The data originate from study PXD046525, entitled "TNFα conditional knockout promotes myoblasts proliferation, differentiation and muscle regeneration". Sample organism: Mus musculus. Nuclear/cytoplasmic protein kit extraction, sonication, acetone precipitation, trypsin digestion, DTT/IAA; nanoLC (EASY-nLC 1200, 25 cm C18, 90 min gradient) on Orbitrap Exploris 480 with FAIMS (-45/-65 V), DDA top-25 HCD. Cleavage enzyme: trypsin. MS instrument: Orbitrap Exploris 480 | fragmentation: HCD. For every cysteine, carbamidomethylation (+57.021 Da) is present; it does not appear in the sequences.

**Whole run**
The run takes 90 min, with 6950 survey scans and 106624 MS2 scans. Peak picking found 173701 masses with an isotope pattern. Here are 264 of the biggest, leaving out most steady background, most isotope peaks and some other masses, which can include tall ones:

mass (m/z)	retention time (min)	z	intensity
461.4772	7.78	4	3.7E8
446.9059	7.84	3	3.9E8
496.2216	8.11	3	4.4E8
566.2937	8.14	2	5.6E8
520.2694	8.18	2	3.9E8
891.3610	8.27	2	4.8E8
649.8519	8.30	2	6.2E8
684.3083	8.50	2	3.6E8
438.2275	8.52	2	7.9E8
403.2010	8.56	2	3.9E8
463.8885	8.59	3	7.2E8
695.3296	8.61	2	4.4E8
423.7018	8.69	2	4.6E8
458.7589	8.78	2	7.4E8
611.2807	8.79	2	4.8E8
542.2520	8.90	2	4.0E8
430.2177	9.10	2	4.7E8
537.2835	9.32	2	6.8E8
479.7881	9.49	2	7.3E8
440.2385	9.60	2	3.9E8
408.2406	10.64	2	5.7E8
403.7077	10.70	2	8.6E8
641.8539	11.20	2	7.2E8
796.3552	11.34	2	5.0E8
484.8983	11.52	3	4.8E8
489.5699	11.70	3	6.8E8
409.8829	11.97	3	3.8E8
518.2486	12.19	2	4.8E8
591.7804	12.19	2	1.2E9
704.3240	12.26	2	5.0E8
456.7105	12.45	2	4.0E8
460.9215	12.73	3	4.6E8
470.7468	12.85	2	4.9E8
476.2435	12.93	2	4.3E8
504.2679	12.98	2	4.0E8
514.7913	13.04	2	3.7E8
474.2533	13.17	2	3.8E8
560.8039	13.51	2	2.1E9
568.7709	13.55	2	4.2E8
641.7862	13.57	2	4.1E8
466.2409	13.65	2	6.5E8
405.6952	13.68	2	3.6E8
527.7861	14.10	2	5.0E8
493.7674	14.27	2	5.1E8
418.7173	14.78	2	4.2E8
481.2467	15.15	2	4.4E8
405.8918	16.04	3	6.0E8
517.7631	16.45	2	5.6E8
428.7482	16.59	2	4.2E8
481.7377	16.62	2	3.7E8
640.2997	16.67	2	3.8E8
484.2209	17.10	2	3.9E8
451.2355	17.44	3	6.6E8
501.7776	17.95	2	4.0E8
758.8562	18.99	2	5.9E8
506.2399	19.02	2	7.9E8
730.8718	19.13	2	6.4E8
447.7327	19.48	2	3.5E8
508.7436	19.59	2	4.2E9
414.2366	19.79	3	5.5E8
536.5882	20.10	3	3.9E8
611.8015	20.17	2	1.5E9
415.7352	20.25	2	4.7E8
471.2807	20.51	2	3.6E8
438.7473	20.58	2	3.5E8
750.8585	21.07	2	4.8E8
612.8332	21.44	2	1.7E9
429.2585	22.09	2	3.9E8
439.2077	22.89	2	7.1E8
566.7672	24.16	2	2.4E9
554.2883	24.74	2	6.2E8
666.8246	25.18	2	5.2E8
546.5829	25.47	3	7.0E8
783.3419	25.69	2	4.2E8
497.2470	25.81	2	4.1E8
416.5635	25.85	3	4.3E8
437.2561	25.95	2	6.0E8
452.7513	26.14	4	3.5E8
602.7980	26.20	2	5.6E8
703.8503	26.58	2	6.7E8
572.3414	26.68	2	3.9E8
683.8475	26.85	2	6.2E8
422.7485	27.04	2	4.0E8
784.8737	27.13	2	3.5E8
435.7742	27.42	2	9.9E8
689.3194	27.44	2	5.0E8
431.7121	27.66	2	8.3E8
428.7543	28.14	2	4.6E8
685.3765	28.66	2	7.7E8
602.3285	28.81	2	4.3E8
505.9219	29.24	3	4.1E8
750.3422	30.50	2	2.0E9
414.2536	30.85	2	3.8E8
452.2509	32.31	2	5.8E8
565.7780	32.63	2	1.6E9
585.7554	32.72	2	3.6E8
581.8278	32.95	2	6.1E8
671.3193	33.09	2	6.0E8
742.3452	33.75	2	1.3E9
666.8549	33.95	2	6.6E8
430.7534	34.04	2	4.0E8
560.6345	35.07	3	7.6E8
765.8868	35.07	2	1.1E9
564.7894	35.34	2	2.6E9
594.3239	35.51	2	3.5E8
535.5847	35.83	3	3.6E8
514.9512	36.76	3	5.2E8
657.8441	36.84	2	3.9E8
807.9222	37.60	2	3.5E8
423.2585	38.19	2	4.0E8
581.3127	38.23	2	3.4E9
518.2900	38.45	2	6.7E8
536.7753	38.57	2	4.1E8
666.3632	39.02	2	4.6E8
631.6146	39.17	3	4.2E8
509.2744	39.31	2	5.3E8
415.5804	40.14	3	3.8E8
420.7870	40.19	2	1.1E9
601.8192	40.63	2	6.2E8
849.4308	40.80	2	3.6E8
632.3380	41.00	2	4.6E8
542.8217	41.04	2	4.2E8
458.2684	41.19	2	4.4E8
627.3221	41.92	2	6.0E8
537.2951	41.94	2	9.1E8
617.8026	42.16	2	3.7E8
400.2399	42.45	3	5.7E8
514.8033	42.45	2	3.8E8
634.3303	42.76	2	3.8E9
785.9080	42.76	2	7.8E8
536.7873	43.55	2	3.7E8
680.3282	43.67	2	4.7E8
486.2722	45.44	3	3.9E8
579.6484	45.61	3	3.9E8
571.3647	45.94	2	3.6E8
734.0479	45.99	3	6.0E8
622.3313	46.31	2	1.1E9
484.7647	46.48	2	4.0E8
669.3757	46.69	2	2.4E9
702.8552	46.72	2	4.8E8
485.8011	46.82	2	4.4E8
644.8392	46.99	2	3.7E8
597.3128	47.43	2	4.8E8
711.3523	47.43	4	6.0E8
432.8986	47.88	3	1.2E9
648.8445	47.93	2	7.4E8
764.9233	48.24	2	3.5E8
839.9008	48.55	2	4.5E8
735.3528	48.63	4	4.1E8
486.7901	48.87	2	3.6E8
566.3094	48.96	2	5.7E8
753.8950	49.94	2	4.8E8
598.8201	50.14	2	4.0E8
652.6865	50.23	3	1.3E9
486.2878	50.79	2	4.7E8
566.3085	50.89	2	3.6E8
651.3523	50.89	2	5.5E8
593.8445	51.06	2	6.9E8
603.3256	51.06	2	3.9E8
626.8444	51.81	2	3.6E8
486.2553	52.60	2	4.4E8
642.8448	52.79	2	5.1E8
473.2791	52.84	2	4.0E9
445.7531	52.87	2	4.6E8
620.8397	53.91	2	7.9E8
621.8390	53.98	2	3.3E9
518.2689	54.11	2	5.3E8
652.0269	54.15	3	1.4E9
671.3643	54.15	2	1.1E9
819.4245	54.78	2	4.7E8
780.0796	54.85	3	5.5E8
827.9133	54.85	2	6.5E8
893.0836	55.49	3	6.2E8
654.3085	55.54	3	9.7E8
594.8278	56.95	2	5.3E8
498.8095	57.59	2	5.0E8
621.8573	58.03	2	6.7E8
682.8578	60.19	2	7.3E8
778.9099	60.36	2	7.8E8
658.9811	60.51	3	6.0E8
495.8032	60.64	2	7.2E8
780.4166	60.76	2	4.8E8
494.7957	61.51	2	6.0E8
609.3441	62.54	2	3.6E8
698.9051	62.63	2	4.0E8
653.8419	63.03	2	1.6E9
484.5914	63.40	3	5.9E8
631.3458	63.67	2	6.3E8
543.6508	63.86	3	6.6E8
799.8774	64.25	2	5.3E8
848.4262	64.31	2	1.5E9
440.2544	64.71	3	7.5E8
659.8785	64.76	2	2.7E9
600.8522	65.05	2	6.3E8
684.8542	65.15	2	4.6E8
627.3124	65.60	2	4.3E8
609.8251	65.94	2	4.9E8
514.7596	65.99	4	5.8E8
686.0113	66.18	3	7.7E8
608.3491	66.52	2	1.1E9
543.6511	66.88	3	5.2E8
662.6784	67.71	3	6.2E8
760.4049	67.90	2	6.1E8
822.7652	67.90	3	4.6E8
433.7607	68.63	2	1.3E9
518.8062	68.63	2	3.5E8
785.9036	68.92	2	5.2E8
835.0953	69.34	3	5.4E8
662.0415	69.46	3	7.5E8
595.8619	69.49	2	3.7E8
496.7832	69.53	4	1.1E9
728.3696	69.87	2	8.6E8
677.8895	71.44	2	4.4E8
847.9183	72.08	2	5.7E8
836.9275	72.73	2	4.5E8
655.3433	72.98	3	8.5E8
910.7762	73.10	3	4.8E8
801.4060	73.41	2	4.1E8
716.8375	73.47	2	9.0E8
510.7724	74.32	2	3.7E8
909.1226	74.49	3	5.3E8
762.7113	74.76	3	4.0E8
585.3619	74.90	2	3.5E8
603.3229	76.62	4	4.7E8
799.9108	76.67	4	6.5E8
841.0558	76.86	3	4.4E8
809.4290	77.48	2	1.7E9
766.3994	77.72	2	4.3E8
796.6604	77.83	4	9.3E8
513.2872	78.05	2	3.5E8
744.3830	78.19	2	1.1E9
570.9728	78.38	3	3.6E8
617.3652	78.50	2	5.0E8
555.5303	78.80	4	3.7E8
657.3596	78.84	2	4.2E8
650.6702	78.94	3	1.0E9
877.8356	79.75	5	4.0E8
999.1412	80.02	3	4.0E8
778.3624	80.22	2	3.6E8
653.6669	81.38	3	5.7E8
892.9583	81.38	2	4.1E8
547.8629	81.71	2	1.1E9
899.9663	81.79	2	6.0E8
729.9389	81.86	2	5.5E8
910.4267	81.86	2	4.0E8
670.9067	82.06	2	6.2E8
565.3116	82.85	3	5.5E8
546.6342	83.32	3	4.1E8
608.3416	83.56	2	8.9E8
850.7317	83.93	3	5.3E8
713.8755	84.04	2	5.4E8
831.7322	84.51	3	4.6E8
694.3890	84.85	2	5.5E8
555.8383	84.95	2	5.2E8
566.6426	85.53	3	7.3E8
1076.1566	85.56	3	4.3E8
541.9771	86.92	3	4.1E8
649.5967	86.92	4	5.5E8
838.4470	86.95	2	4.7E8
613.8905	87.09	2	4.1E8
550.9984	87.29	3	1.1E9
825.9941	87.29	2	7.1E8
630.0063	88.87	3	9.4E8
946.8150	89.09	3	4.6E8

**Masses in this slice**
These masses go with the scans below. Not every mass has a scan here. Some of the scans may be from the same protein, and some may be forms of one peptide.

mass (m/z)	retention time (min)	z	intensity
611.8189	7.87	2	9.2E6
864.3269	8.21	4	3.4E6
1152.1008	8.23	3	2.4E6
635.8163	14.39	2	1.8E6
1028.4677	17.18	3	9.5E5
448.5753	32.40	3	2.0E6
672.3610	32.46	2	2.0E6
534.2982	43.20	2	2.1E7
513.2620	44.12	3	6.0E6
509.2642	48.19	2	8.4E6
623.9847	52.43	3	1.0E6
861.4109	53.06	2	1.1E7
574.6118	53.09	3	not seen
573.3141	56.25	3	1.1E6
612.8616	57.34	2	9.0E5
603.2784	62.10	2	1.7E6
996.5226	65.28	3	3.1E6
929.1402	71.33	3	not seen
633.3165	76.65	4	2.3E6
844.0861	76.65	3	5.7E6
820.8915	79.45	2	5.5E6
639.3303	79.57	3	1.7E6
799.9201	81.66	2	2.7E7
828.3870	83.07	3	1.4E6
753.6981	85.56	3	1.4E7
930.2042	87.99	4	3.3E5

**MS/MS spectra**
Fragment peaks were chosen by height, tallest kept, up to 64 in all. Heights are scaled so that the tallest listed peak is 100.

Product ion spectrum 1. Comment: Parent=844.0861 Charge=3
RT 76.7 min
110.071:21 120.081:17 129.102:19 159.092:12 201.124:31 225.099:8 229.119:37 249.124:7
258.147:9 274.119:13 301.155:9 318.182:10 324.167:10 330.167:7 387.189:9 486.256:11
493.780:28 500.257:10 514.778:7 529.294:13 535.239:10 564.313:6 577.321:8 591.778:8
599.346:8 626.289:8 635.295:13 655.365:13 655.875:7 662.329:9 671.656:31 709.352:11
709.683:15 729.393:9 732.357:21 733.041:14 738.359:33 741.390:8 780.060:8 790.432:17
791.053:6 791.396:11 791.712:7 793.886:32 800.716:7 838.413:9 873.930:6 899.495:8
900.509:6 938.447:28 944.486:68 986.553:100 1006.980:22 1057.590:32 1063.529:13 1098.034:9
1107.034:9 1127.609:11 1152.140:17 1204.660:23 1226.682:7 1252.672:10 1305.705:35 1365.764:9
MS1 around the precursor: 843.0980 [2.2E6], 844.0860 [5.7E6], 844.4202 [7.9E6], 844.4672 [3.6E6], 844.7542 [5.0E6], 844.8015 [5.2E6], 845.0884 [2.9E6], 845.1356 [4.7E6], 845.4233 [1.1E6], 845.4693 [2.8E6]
Sequence: SIDRPFIDPQRYEEEHLSWL (high)
Fragment assignments: 110.071 = immonium H, 120.081 = immonium F, 159.092 = immonium W, 201.124 = b2, 318.182 = y2, 655.365 = y5, 793.886 = y12++, 838.413 = prec-NH3+++, 873.930 = b14++, 938.447 = b15++, 944.486 = b8, 1006.980 = b16++, 1063.529 = b17++, 1098.034 = b18-H2O++, 1107.034 = b18++
Probable co-eluting peptide: VETGVLKPGM[+15.9949]VVTFAPVNVTTEVK/3 at m/z 844.47, with 229.119 = b2, 330.167 = b3, 387.189 = b4, 486.256 = b5, 577.321 = y5, 599.346 = b6, 790.432 = y7, 986.553 = y9, 1057.590 = y10, 1204.660 = y11, 1226.682 = b12, 1305.705 = y12

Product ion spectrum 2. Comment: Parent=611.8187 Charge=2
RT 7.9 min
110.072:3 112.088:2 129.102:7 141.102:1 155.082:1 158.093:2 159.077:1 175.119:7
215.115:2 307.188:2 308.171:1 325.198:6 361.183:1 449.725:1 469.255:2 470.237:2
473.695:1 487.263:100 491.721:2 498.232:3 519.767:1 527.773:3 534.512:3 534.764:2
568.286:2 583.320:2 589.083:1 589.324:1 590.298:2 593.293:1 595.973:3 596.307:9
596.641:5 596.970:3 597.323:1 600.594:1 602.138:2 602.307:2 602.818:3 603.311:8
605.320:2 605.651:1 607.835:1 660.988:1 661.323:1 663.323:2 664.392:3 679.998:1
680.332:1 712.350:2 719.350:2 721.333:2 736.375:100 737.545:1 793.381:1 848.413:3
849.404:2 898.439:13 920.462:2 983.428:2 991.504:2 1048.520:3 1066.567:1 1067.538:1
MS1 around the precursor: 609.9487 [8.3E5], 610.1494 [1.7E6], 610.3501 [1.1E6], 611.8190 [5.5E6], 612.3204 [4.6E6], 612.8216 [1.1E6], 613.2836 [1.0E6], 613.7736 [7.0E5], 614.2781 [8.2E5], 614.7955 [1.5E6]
Sequence: APRPQADPSAGR (very high)
Fragment assignments: 112.088 = immonium R-NH3, 141.102 = a2, 158.093 = y1-NH3, 159.077 = int. SA, 175.119 = y1, 215.115 = y2-NH3, 307.188 = b3-H2O, 308.171 = b3-NH3, 325.198 = b3, 449.725 = y9++, 469.255 = y5-H2O, 470.237 = y5-NH3, 487.263 = y5, 527.773 = y10++, 602.818 = prec-H2O++, 603.311 = prec-NH3++, 719.350 = b7-NH3, 736.375 = b7, 898.439 = y9, 920.462 = b9, 991.504 = b10, 1048.520 = b11

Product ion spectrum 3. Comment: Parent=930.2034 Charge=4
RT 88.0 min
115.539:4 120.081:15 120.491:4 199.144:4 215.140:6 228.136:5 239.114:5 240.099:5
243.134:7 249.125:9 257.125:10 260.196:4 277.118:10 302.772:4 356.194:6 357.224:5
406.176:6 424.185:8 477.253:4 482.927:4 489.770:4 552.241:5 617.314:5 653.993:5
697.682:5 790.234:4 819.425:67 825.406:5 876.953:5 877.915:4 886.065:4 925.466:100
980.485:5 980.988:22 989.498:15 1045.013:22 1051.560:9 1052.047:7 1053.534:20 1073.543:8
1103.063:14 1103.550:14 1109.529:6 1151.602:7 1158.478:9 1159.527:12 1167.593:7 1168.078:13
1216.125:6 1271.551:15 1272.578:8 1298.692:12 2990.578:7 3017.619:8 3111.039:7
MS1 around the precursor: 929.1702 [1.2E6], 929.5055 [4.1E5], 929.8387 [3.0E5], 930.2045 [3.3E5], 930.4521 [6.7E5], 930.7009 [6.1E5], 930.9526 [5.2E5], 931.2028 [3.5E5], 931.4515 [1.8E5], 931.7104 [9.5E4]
Sequence: EFFVDDFEELLEVQQPDPNQPKPEGAQMLATR (high)
Fragment assignments: 120.081 = immonium F, 215.140 = int. EL-CO, 228.136 = int. VQ, 243.134 = int. EL, 249.125 = a2, 257.125 = int. QQ, 277.118 = b2, 356.194 = int. VQQ, 406.176 = b3-H2O, 424.185 = b3, 552.241 = int. PDPNQ, 617.314 = y17+++, 819.425 = y15++, 876.953 = y16++, 925.466 = y17++, 980.485 = y18-H2O++, 980.988 = y18-NH3++, 989.498 = y18++, 1045.013 = y19-NH3++, 1053.534 = y19++, 1073.543 = y10, 1103.063 = y20++, 1158.478 = b9, 1167.593 = y21++, 1271.551 = b10, 1298.692 = y12

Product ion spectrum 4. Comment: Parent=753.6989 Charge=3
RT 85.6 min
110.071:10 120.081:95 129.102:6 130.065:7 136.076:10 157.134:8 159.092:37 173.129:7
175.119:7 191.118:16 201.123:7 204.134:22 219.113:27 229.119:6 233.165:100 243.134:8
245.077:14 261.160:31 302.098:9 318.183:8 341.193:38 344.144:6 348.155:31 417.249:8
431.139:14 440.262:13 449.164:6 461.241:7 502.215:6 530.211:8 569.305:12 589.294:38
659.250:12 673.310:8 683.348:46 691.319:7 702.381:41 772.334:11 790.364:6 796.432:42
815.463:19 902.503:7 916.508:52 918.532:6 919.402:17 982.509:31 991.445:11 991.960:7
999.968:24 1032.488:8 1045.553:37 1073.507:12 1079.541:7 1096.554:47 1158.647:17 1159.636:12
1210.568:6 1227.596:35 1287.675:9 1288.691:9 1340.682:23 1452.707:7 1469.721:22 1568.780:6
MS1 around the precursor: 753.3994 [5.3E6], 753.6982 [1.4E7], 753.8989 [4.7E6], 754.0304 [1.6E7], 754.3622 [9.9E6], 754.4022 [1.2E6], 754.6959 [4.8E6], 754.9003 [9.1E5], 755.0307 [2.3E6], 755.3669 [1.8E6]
Sequence: IFGEDEVELMNWLNEVHGK (very high)
Fragment assignments: 110.071 = immonium H, 120.081 = immonium F, 129.102 = y1-H2O, 159.092 = immonium W, 201.123 = int. EV-CO, 204.134 = y2, 229.119 = int. EV, 233.165 = a2, 243.134 = int. EL, 245.077 = int. ED, 261.160 = b2, 302.098 = int. GED, 318.183 = b3, 341.193 = y3, 344.144 = int. DEV, 431.139 = int. GEDE, 440.262 = y4, 449.164 = int. FGED, 569.305 = y5, 683.348 = y6, 790.364 = b7, 796.432 = y7, 919.402 = b8, 982.509 = y8, 991.445 = y17-NH3++, 999.968 = y17++, 1032.488 = b9, 1073.507 = y18++, 1096.554 = y9, 1210.568 = y10-NH3, 1227.596 = y10, 1340.682 = y11, 1452.707 = y12-NH3, 1469.721 = y12, 1568.780 = y13
Probable co-eluting peptide: FAELETILGDIER/2 at m/z 753.40, with 175.119 = y1, 219.113 = b2, 348.155 = b3, 417.249 = y3, 461.241 = b4, 589.294 = y5, 702.381 = y6, 815.463 = y7, 916.508 = y8, 1045.553 = y9, 1287.675 = y11

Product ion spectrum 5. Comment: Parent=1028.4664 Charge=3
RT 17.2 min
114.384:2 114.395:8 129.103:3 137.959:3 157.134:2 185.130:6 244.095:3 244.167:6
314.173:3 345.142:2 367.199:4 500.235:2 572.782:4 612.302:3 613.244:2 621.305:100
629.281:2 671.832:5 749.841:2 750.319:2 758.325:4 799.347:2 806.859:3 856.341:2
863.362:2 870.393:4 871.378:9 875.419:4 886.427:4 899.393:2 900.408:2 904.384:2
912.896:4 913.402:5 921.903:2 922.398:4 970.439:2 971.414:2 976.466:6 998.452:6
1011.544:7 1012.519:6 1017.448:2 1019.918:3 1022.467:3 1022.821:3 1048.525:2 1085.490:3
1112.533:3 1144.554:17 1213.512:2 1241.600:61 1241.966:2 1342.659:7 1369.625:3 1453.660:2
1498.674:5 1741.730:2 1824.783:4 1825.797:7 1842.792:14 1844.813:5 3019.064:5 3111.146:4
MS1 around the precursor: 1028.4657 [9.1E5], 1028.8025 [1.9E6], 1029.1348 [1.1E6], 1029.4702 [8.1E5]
Sequence: LAEGEEEKPEEQENETPPATSSEAEQPK (very high)
Fragment assignments: 129.103 = y1-H2O, 157.134 = a2, 185.130 = b2, 244.095 = int. EN, 244.167 = y2, 314.173 = b3, 345.142 = int. NET, 367.199 = int. TPPA, 500.235 = b5, 572.782 = y11++, 612.302 = y12-H2O++, 621.305 = y12++, 629.281 = b6, 671.832 = y13++, 749.841 = b13++, 758.325 = b7, 806.859 = b14++, 871.378 = b15++, 875.419 = y8, 886.427 = b8, 912.896 = b16-H2O++, 913.402 = b16-H2O++ isotope, 921.903 = b16++, 922.398 = b16++ isotope, 970.439 = b17++, 976.466 = y9, 1022.467 = prec-H2O+++, 1144.554 = y11, 1241.600 = y12, 1342.659 = y13, 1369.625 = b12, 1498.674 = b13, 1741.730 = b15, 1824.783 = b16-H2O, 1825.797 = b16-H2O isotope, 1842.792 = b16

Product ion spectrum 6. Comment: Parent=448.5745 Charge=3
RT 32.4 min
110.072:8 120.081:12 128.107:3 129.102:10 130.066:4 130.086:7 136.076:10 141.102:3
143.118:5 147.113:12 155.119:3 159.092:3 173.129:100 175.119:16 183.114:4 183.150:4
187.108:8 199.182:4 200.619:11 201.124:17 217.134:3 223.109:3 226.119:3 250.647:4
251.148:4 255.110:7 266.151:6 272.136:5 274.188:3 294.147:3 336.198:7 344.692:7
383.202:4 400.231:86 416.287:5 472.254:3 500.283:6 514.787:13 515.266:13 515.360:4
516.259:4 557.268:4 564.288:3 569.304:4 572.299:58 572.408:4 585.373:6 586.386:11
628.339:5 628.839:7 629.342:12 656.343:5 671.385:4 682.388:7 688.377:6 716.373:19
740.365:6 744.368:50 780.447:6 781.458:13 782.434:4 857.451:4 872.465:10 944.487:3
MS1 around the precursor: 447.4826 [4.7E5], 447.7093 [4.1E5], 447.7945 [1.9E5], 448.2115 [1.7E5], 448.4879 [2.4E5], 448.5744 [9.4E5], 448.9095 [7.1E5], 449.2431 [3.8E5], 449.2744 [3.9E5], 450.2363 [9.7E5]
Compared with scan 1, the neutral mass is about 1186.53 Da lighter. Recurring here: that scan's b2 and b8. Moved by the same mass, divided by the ion's charge: that scan's y12++ to 200.619 (y3++ here).
Sequence: SIDRPFIDPQR (very high)
Fragment assignments: 120.081 = immonium F, 173.129 = a2, 175.119 = y1, 183.114 = b2-H2O, 200.619 = y3++, 201.124 = b2, 226.119 = int. PQ, 272.136 = int. DR, 383.202 = y3-NH3, 400.231 = y3, 472.254 = b4, 514.787 = y8++, 516.259 = int. DRPF, 569.304 = b5, 572.299 = y9++, 628.339 = y5, 628.839 = y10++, 688.377 = a6, 716.373 = b6, 872.465 = y7, 944.487 = b8

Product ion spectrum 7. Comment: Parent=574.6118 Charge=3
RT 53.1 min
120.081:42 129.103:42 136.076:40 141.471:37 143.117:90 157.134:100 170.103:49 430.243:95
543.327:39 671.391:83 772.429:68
Sequence: AISCLNCMTQLSPAR (high)
Fragment assignments: 157.134 = a2, 430.243 = y4, 543.327 = y5, 671.391 = y6, 772.429 = y7

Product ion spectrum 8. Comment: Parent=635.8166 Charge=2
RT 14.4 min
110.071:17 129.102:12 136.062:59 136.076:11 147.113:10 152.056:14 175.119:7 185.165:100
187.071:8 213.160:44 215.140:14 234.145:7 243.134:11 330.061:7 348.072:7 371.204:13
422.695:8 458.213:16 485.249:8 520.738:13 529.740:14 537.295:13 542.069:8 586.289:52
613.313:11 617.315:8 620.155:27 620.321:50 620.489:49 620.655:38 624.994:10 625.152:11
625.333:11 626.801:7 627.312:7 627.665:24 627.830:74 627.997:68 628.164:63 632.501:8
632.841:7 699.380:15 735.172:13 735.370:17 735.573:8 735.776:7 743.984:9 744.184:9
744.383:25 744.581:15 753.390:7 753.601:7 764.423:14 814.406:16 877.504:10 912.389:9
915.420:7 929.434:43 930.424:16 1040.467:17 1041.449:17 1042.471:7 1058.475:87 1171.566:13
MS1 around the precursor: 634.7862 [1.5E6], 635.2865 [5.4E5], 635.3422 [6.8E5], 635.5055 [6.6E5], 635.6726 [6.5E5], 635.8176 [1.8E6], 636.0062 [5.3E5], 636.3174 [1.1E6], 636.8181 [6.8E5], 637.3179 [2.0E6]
Sequence: VLEDDITNHSK (very high)
Fragment assignments: 110.071 = immonium H, 129.102 = y1-H2O, 147.113 = y1, 185.165 = a2, 213.160 = b2, 234.145 = y2, 371.204 = y3, 485.249 = y4, 520.738 = y9-H2O++, 529.740 = y9++, 586.289 = y5, 699.380 = y6, 814.406 = y7, 929.434 = y8, 1040.467 = y9-H2O, 1041.449 = y9-NH3, 1058.475 = y9, 1171.566 = y10

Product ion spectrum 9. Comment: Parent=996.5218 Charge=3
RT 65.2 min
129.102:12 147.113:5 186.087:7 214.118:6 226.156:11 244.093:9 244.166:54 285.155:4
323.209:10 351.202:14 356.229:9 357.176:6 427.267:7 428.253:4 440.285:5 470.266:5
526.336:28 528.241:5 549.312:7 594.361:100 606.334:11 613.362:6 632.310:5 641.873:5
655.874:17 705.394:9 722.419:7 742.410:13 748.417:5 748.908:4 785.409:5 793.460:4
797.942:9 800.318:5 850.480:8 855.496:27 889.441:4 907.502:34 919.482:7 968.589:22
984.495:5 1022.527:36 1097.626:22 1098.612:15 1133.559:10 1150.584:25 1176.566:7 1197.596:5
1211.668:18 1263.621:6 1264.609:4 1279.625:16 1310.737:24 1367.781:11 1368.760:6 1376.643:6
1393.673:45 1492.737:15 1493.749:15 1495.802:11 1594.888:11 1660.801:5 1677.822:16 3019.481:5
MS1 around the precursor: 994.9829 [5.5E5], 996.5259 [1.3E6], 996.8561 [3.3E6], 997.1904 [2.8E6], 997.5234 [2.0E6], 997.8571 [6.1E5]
Sequence: KQVAVSELLENVGQVNEQDGGAQPGPVPK (very high)
Fragment assignments: 129.102 = y1-H2O, 147.113 = y1, 186.087 = int. GQ, 214.118 = int. NV, 226.156 = y2-H2O, 244.093 = int. EN, 244.166 = y2, 285.155 = int. VGQ, 351.202 = int. PGPV, 356.229 = b3, 357.176 = int. LEN, 427.267 = b4, 428.253 = b8++, 440.285 = y4, 526.336 = b5, 549.312 = b10++, 594.361 = y6, 606.334 = b11++, 613.362 = b6, 655.874 = b12++, 705.394 = y7-NH3, 722.419 = y7, 742.410 = b7, 748.417 = b14++, 793.460 = y8, 797.942 = b15++, 850.480 = y9, 855.496 = b8, 907.502 = y10, 919.482 = b17++, 968.589 = b9, 1022.527 = y11, 1097.626 = b10, 1133.559 = b22++, 1150.584 = y12, 1197.596 = b23++, 1211.668 = b11, 1279.625 = y13, 1310.737 = b12, 1376.643 = y14-NH3, 1393.673 = y14, 1492.737 = y15, 1493.749 = y15 isotope, 1495.802 = b14, 1594.888 = b15, 1660.801 = y17-NH3, 1677.822 = y17

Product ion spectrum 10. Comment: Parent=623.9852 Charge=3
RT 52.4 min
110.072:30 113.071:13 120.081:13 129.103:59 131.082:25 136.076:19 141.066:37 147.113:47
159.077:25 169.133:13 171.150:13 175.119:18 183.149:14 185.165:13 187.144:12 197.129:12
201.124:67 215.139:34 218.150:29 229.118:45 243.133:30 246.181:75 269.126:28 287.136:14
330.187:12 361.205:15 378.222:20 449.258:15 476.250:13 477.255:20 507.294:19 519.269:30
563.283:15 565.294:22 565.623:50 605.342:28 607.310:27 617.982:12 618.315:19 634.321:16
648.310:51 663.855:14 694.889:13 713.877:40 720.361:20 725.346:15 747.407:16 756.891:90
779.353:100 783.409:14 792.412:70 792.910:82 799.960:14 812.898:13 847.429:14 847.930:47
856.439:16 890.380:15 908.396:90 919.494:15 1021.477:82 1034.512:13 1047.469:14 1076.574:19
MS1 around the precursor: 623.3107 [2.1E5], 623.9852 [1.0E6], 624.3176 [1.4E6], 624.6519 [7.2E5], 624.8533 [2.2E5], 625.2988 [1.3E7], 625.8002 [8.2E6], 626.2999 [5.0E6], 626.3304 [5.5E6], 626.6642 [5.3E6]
Sequence: GTQAGEIHDLKDMLDVK (very high)
Fragment assignments: 110.072 = immonium H, 129.103 = y1-H2O, 131.082 = a2, 141.066 = b2-H2O, 147.113 = y1, 159.077 = b2, 246.181 = y2, 269.126 = b3-H2O, 287.136 = b3, 361.205 = y3, 605.342 = y5, 607.310 = y10++, 617.982 = prec-H2O+++, 618.315 = prec-NH3+++, 663.855 = y11++, 720.361 = y6, 756.891 = y13++, 783.409 = y14-H2O++, 792.412 = y14++, 792.910 = y14++ isotope, 812.898 = b15++, 847.429 = y15-H2O++, 847.930 = y15-NH3++, 856.439 = y15++, 1076.574 = y9

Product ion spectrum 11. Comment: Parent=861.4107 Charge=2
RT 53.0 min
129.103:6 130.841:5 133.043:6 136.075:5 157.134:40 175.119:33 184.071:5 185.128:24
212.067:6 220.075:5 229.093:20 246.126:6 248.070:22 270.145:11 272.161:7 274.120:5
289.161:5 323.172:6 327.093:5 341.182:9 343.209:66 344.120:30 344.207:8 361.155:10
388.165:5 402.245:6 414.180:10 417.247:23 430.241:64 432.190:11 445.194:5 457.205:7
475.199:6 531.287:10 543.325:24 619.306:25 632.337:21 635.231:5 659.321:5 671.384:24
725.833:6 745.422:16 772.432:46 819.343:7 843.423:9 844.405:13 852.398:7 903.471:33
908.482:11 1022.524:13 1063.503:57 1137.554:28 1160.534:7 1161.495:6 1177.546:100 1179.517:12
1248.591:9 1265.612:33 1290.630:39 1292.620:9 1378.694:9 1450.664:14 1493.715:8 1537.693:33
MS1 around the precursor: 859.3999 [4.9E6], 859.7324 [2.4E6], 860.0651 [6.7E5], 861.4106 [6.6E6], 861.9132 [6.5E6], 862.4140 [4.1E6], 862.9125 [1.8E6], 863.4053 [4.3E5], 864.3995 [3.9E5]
The same neutral mass as scan 7, at another charge and at about the same time. Shared peaks include scan 7's y4, y5, y6 and y7.
Sequence: AISCLNCMTQLSPAR (very high)
Fragment assignments: 133.043 = immonium C(cam), 157.134 = a2, 175.119 = y1, 185.128 = b2, 220.075 = int. SC-CO, 246.126 = int. CL-CO, 248.070 = int. SC, 272.161 = b3, 274.120 = int. CL, 343.209 = y3, 361.155 = int. ISC, 388.165 = int. CLN, 414.180 = b4-H2O, 430.241 = y4, 432.190 = b4, 475.199 = int. SCLN, 543.325 = y5, 659.321 = b6, 671.384 = y6, 725.833 = y12++, 772.432 = y7, 819.343 = b7, 852.398 = prec-H2O++, 903.471 = y8, 1063.503 = y9, 1161.495 = b10-H2O, 1177.546 = y10, 1290.630 = y11, 1450.664 = y12, 1537.693 = y13

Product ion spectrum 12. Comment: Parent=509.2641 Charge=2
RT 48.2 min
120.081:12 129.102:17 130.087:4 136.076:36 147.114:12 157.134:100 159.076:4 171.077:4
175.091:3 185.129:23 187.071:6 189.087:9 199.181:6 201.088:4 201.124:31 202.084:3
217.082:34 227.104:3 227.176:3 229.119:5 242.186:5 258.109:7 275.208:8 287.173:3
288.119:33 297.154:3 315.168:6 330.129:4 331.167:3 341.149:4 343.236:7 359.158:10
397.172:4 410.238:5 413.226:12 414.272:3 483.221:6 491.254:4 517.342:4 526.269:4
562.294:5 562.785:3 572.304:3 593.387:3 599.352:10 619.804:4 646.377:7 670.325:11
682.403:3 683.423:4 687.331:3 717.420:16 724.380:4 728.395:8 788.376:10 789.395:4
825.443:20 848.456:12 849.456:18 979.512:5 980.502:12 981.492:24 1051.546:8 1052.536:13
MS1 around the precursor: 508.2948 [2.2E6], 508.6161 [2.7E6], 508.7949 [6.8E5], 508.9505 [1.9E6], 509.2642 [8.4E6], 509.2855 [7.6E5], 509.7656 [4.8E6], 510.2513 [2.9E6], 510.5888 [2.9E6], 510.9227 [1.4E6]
Sequence: DAQGEELKK (high)
Fragment assignments: 129.102 = y1-H2O, 130.087 = y1-NH3, 147.114 = y1, 159.076 = a2, 187.071 = b2, 275.208 = y2, 517.342 = y4, 646.377 = y5

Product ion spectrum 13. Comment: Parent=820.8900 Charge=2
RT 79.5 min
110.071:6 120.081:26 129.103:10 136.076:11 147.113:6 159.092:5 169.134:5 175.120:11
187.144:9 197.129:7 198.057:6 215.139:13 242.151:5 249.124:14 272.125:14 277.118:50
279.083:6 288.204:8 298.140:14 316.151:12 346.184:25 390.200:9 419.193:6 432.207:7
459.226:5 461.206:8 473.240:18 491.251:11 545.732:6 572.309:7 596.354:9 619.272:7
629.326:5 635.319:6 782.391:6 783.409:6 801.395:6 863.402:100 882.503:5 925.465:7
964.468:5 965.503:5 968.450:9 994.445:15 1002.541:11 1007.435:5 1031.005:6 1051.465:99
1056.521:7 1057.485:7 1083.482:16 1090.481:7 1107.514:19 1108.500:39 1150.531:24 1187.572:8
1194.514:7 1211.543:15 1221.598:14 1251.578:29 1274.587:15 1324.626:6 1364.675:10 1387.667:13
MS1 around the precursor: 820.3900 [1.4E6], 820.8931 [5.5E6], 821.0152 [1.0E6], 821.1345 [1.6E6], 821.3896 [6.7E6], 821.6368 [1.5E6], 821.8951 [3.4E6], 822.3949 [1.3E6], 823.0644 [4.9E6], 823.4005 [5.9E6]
Sequence: FEITVGMPFGTN[+0.9840]GNR (very high)
Fragment assignments: 120.081 = immonium F, 175.120 = y1, 187.144 = int. IT-CO, 197.129 = int. IT-H2O, 215.139 = int. IT, 249.124 = a2, 277.118 = b2, 346.184 = y3, 390.200 = b3, 432.207 = y8++, 461.206 = y4, 473.240 = b4-H2O, 491.251 = b4, 572.309 = b5-H2O, 619.272 = y6, 629.326 = b6-H2O, 863.402 = y8, 994.445 = y9, 1051.465 = y10, 1150.531 = y11, 1251.578 = y12, 1364.675 = y13

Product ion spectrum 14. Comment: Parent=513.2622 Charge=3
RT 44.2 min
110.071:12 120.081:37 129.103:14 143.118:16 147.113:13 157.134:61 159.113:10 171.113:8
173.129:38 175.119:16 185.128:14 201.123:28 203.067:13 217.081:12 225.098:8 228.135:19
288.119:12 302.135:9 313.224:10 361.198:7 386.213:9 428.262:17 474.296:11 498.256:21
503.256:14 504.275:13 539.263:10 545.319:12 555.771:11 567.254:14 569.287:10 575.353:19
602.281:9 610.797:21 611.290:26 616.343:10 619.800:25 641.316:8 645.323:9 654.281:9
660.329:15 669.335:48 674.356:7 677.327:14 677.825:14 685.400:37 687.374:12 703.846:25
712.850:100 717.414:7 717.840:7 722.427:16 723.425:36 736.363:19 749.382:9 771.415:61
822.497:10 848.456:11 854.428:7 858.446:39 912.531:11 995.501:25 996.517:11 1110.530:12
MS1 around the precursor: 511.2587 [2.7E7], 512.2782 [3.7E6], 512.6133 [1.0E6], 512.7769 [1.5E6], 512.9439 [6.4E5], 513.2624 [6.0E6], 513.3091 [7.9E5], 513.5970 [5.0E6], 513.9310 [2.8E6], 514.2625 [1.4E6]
Sequence: LSVQDHSPEALWR (very high)
Fragment assignments: 110.071 = immonium H, 157.134 = int. AL-CO, 173.129 = a2, 175.119 = y1, 185.128 = int. AL, 201.123 = b2, 225.098 = int. HS, 228.135 = int. VQ, 361.198 = y2, 386.213 = y6++, 498.256 = y8++, 545.319 = y4, 555.771 = y9++, 610.797 = y10-H2O++, 611.290 = y10-NH3++, 619.800 = y10++, 660.329 = y11-H2O++, 669.335 = y11++, 674.356 = y5, 703.846 = y12-H2O++, 712.850 = y12++, 771.415 = y6, 858.446 = y7, 995.501 = y8, 1110.530 = y9
Probable co-eluting peptide: HALVEADIAIQAER/3 at m/z 512.61, with 503.256 = y4, 616.343 = y5, 687.374 = y6, 736.363 = b7

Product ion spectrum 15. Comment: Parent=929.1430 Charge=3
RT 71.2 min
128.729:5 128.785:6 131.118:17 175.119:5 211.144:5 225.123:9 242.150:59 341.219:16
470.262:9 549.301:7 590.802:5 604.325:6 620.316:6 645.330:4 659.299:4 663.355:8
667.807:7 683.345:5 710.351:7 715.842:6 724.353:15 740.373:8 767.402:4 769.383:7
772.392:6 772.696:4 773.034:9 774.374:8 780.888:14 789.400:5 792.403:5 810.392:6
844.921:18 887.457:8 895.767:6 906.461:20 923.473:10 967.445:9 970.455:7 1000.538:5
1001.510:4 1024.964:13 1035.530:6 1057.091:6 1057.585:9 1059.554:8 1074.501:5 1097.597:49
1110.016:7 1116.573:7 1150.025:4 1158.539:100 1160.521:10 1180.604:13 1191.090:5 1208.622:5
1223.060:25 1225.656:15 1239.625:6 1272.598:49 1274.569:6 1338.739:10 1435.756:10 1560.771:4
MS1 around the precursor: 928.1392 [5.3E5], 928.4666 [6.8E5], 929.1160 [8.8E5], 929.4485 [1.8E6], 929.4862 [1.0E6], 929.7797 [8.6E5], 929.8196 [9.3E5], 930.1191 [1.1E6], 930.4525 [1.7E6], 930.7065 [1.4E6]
Sequence: SNQTNHKPSPDQIIQPLLELDQNR (high)
Fragment assignments: 175.119 = y1, 470.262 = int. DQII, 549.301 = y9++, 604.325 = y10-H2O++, 645.330 = y5, 659.299 = b12-NH3++, 667.807 = b12++, 715.842 = b13-NH3++, 724.353 = b13++, 774.374 = y6, 780.888 = b14++, 810.392 = b7, 844.921 = b15++, 887.457 = y7, 923.473 = prec-NH3+++, 1000.538 = y8, 1074.501 = b10-NH3, 1097.597 = y9, 1208.622 = y10-NH3, 1225.656 = y10, 1338.739 = y11, 1560.771 = b14

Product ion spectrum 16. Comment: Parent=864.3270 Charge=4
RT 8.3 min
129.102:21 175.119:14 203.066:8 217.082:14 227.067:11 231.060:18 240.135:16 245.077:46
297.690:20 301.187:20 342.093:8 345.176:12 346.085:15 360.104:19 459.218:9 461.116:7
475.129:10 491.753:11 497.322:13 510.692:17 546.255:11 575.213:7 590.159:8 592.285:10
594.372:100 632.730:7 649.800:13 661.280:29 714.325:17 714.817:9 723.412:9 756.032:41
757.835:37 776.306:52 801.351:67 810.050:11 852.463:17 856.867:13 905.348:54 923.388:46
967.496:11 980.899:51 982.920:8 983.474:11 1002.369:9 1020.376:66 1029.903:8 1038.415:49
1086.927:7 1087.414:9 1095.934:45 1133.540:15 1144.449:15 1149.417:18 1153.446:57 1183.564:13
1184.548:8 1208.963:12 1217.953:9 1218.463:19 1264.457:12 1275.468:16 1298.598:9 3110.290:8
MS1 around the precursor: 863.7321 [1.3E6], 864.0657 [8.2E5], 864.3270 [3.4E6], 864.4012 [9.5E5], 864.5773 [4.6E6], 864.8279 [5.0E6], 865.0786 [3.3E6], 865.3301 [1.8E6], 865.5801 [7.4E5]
Sequence: KESGGSDDEDEDDDDDESSEDSEDEEPPPKR (very high)
Fragment assignments: 175.119 = y1, 203.066 = int. SD, 217.082 = int. ES, 227.067 = int. DE-H2O, 231.060 = int. DD, 240.135 = b2-H2O, 245.077 = int. DE, 297.690 = y5++, 342.093 = int. DDE-H2O, 345.176 = b3, 360.104 = int. DDE, 459.218 = b5, 461.116 = int. DDDD, 475.129 = int. DDED, 497.322 = y4, 510.692 = b10++, 546.255 = b6, 575.213 = b11++, 592.285 = y10++, 594.372 = y5, 632.730 = b12++, 649.800 = y11++, 661.280 = b7, 714.325 = y12++, 723.412 = y6, 757.835 = y13++, 776.306 = b8, 801.351 = y14++, 852.463 = y7, 856.867 = y15-H2O++, 905.348 = b9, 923.388 = y16++, 967.496 = y8, 980.899 = y17++, 1002.369 = b10-H2O, 1020.376 = b10, 1029.903 = y18-NH3++, 1038.415 = y18++, 1086.927 = y19-H2O++, 1087.414 = y19-NH3++, 1095.934 = y19++, 1144.449 = y20-H2O++, 1149.417 = b11, 1153.446 = y20++, 1183.564 = y10, 1208.963 = y21-H2O++, 1217.953 = y21++, 1218.463 = y21++ isotope, 1264.457 = b12, 1275.468 = y22++, 1298.598 = y11

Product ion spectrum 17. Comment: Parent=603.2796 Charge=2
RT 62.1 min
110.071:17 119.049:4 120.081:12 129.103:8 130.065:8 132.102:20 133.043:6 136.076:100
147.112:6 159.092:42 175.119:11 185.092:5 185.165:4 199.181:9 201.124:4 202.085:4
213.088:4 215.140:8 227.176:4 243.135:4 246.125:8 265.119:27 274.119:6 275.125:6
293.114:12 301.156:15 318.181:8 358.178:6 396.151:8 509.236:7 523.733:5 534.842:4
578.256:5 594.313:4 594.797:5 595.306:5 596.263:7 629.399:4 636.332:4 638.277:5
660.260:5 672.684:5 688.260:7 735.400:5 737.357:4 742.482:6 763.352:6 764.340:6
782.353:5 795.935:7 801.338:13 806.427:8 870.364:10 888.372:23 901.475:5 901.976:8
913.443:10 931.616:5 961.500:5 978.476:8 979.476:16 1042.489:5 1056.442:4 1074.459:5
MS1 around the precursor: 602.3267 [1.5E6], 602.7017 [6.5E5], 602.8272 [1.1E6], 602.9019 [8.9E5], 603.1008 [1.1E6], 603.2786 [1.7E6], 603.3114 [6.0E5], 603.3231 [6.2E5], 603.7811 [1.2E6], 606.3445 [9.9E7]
Sequence: YEEEHLSWL (very high)
Fragment assignments: 110.071 = immonium H, 132.102 = y1, 136.076 = immonium Y, 159.092 = immonium W, 201.124 = int. LS, 246.125 = int. SW-CO, 265.119 = a2, 274.119 = int. SW, 293.114 = b2, 318.181 = y2, 396.151 = int. EEH, 509.236 = int. EEHL, 660.260 = a5, 688.260 = b5, 801.338 = b6, 870.364 = b7-H2O, 888.372 = b7, 913.443 = y7, 1042.489 = y8, 1056.442 = b8-H2O, 1074.459 = b8

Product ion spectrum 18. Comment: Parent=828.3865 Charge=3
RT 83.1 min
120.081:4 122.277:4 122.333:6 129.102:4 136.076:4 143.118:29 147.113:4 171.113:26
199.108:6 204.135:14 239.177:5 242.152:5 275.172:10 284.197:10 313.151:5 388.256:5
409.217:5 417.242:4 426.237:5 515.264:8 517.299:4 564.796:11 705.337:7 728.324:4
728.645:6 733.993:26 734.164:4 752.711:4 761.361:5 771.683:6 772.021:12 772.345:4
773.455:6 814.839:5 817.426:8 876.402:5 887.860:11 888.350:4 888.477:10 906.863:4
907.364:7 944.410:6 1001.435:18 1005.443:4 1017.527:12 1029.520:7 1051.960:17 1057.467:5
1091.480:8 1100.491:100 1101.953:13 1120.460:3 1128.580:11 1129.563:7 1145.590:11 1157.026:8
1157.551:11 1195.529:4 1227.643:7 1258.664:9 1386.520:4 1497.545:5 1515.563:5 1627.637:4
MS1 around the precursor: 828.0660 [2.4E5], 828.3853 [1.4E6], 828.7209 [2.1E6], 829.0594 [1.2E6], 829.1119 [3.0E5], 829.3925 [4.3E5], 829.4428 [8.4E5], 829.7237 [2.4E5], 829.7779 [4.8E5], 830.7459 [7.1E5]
Sequence: GIIPTNLFLQDEDEDEDELAGK, carrying a sodium ion in place of a proton (+21.982 Da) at an undetermined site (high)
Fragment assignments: 120.081 = immonium F, 129.102 = y1-H2O, 143.118 = a2, 147.113 = y1, 171.113 = b2, 199.108 = int. PT, 204.135 = y2, 242.152 = int. LQ, 275.172 = y3, 284.197 = b3, 313.151 = int. PTN, 388.256 = y4, 426.237 = int. IPTN, 517.299 = y5, 733.993 = y19+++, 761.361 = y7, 771.683 = y20+++, 772.021 = y20+++ isotope, 876.402 = y8, 887.860 = y15++, 944.410 = y16++, 1001.435 = y17++, 1005.443 = y9, 1051.960 = y18++, 1091.480 = y19-H2O++, 1100.491 = y19++, 1120.460 = y10, 1157.026 = y20++, 1386.520 = y12, 1497.545 = y13-NH3, 1627.637 = y14

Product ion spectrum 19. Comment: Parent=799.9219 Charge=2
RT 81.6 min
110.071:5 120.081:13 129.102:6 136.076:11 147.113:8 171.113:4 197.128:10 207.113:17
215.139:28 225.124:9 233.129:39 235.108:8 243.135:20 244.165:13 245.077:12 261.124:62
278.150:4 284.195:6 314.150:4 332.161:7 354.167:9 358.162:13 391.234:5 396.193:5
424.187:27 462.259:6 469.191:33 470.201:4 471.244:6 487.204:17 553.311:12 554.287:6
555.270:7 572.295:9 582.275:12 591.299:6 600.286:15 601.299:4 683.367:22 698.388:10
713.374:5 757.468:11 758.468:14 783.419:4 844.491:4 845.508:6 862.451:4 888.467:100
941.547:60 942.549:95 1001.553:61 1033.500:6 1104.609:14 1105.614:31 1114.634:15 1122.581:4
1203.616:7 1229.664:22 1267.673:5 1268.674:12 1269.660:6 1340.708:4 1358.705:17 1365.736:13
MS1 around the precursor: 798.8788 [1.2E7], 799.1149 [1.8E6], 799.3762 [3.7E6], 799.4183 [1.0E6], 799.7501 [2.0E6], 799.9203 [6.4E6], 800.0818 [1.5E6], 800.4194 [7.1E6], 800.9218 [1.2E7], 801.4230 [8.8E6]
Sequence: SFPYYPSPGVLFPK (very high)
Fragment assignments: 120.081 = immonium F, 129.102 = y1-H2O, 136.076 = immonium Y, 147.113 = y1, 207.113 = a2, 235.108 = b2, 244.165 = y2, 314.150 = b3-H2O, 332.161 = b3, 391.234 = y3, 757.468 = y7, 844.491 = y8, 941.547 = y9, 1104.609 = y10, 1267.673 = y11

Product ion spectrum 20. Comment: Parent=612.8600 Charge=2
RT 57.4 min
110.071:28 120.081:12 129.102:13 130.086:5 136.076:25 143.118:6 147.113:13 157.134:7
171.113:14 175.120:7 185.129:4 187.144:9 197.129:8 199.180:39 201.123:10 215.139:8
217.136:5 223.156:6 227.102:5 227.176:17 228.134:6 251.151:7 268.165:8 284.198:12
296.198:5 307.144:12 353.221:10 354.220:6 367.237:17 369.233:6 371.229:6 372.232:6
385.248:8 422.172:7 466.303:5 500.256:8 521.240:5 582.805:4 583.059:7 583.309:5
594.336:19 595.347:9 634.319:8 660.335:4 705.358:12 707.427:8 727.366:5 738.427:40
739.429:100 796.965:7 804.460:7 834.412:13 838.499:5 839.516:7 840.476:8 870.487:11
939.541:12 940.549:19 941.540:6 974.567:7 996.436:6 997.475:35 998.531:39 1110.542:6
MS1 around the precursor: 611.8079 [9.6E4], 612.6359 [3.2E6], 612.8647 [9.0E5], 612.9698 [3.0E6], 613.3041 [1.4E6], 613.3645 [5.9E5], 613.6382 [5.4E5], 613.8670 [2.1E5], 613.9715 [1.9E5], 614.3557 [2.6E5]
Sequence: LIGAYLPQPPR (very high)
Fragment assignments: 136.076 = immonium Y, 175.120 = y1, 199.180 = a2, 227.176 = b2, 284.198 = b3, 354.220 = y6++, 594.336 = y5, 707.427 = y6, 870.487 = y7
Probable co-eluting peptide: LLYEALVDCK/2 at m/z 612.32, with 147.113 = y1, 307.144 = y2, 422.172 = y3, 521.240 = y4, 705.358 = y6, 997.475 = y8

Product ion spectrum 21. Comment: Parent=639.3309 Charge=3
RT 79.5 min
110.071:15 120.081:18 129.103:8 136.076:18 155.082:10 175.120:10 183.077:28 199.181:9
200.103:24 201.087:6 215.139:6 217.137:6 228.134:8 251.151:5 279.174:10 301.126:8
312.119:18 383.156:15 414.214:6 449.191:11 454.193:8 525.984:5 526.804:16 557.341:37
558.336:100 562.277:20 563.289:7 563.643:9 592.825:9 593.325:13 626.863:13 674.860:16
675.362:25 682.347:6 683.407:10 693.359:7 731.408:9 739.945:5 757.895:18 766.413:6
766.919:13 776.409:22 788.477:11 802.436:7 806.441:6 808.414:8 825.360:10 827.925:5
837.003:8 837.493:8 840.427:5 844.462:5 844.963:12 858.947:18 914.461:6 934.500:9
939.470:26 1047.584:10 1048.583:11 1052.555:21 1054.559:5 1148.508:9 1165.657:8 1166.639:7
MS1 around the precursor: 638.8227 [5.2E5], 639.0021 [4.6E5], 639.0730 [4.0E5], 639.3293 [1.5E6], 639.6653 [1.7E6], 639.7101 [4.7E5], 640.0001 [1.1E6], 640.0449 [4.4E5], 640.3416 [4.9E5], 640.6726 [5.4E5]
Sequence: AQTTPDHLLYTLLNCR (very high)
Fragment assignments: 110.071 = immonium H, 136.076 = immonium Y, 175.120 = y1, 183.077 = b2-NH3, 200.103 = b2, 449.191 = y3, 562.277 = y4, 675.362 = y5, 757.895 = y12++, 776.409 = y6, 808.414 = y13++, 858.947 = y14++, 914.461 = y15-NH3++, 939.470 = y7, 1052.555 = y8, 1165.657 = y9

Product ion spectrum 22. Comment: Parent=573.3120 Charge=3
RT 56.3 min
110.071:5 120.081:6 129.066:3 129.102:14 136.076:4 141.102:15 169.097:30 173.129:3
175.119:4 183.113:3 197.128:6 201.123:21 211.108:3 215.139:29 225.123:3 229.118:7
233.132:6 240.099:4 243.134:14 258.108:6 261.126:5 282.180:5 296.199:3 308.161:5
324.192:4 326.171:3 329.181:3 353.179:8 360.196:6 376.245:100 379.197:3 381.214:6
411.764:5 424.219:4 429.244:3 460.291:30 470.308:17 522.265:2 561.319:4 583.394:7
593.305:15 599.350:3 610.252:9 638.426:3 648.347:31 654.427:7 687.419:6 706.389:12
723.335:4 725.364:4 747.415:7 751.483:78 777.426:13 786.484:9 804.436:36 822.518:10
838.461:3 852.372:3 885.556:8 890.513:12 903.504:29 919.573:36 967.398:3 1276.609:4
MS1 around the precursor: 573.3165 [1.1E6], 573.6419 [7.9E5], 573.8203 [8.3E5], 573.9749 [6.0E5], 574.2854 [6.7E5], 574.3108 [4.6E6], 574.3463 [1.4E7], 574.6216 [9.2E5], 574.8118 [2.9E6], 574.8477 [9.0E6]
Sequence: VTLKPVLDEICESSK (high)
Fragment assignments: 129.102 = y1-H2O, 173.129 = a2, 183.113 = b2-H2O, 201.123 = b2, 296.199 = b3-H2O, 610.252 = y5, 638.426 = b6, 723.335 = y6, 852.372 = y7, 967.398 = y8, 1276.609 = y11
Probable co-eluting peptide: EQLAIAEFAR/2 at m/z 574.31, with 175.119 = y1, 258.108 = b2, 522.265 = y4, 593.305 = y5, 706.389 = y6, 777.426 = y7, 890.513 = y8

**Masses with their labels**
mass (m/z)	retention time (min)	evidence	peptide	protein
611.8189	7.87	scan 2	APRPQADPSAGR	Wfs1
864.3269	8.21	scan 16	KESGGSDDEDEDDDDDESSEDSEDEEPPPKR	Hp1bp3
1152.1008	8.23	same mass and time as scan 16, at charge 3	KESGGSDDEDEDDDDDESSEDSEDEEPPPKR	Hp1bp3
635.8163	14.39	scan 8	VLEDDITNHSK	Dst
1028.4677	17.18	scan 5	LAEGEEEKPEEQENETPPATSSEAEQPK	a variant or close relative of Hp1bp3
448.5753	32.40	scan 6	SIDRPFIDPQR	Vps18
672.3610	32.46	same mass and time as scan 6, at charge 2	SIDRPFIDPQR	Vps18
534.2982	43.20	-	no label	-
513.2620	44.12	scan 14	LSVQDHSPEALWR	Dst
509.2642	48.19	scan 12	DAQGEELKK	Erc1
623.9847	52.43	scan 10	GTQAGEIHDLKDMLDVK	Erc1
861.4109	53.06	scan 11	AISCLNCMTQLSPAR	Wfs1
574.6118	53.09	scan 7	AISCLNCMTQLSPAR	Wfs1
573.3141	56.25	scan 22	VTLKPVLDEICESSK	Rasa2
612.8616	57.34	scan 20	LIGAYLPQPPR	Dip2c
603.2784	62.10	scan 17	YEEEHLSWL	Vps18
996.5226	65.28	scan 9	KQVAVSELLENVGQVNEQDGGAQPGPVPK	Wfs1
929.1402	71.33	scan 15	SNQTNHKPSPDQIIQPLLELDQNR	Erc1
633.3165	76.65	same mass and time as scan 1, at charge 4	SIDRPFIDPQRYEEEHLSWL	Vps18
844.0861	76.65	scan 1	SIDRPFIDPQRYEEEHLSWL	Vps18
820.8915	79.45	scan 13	FEITVGMPFGTN[+0.9840]GNR	Wfs1
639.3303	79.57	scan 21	AQTTPDHLLYTLLNCR	Dip2c
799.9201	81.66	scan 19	SFPYYPSPGVLFPK	Hp1bp3
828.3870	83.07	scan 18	GIIPTNLFLQDEDEDEDELAGK, carrying a sodium ion in place of a proton (+21.982 Da) at an undetermined site	Wfs1
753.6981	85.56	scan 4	IFGEDEVELMNWLNEVHGK	Dst
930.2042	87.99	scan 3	EFFVDDFEELLEVQQPDPNQPKPEGAQMLATR	Dip2c

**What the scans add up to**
- Scans 1, 6 and 17: 3 peptides of Vacuolar protein sorting-associated protein 18 homolog (Vps18, Q8R307). These scans cover residues 954-973 of its 973 residues.
- Scans 2, 7, 9, 11, 13 and 18: 5 peptides of Wolframin (Wfs1, P56695). These scans cover residues 43-54, 194-222, 258-279, 777-791 and 844-858 of its 890 residues.
- Scans 3, 20 and 21: 3 peptides of Disco interacting protein 2 homolog C (Dip2c, E9PWR4). These scans cover residues 43-53, 275-306 and 981-996 of its 1557 residues.
- Scans 4, 8 and 14: 3 peptides of Dystonin (Dst, S4R1P5). These scans cover residues 5655-5665, 5723-5741 and 5745-5757 of its 7717 residues.
- Scans 5, 16 and 19: 3 peptides of Heterochromatin protein 1-binding protein 3 (Hp1bp3, Q3TEA8) or of its close relatives.
- Scans 10, 12 and 15: 3 peptides of ELKS/Rab6-interacting/CAST family member 1 (Erc1, Q99MI1). These scans cover residues 451-459, 553-569 and 1001-1024 of its 1120 residues.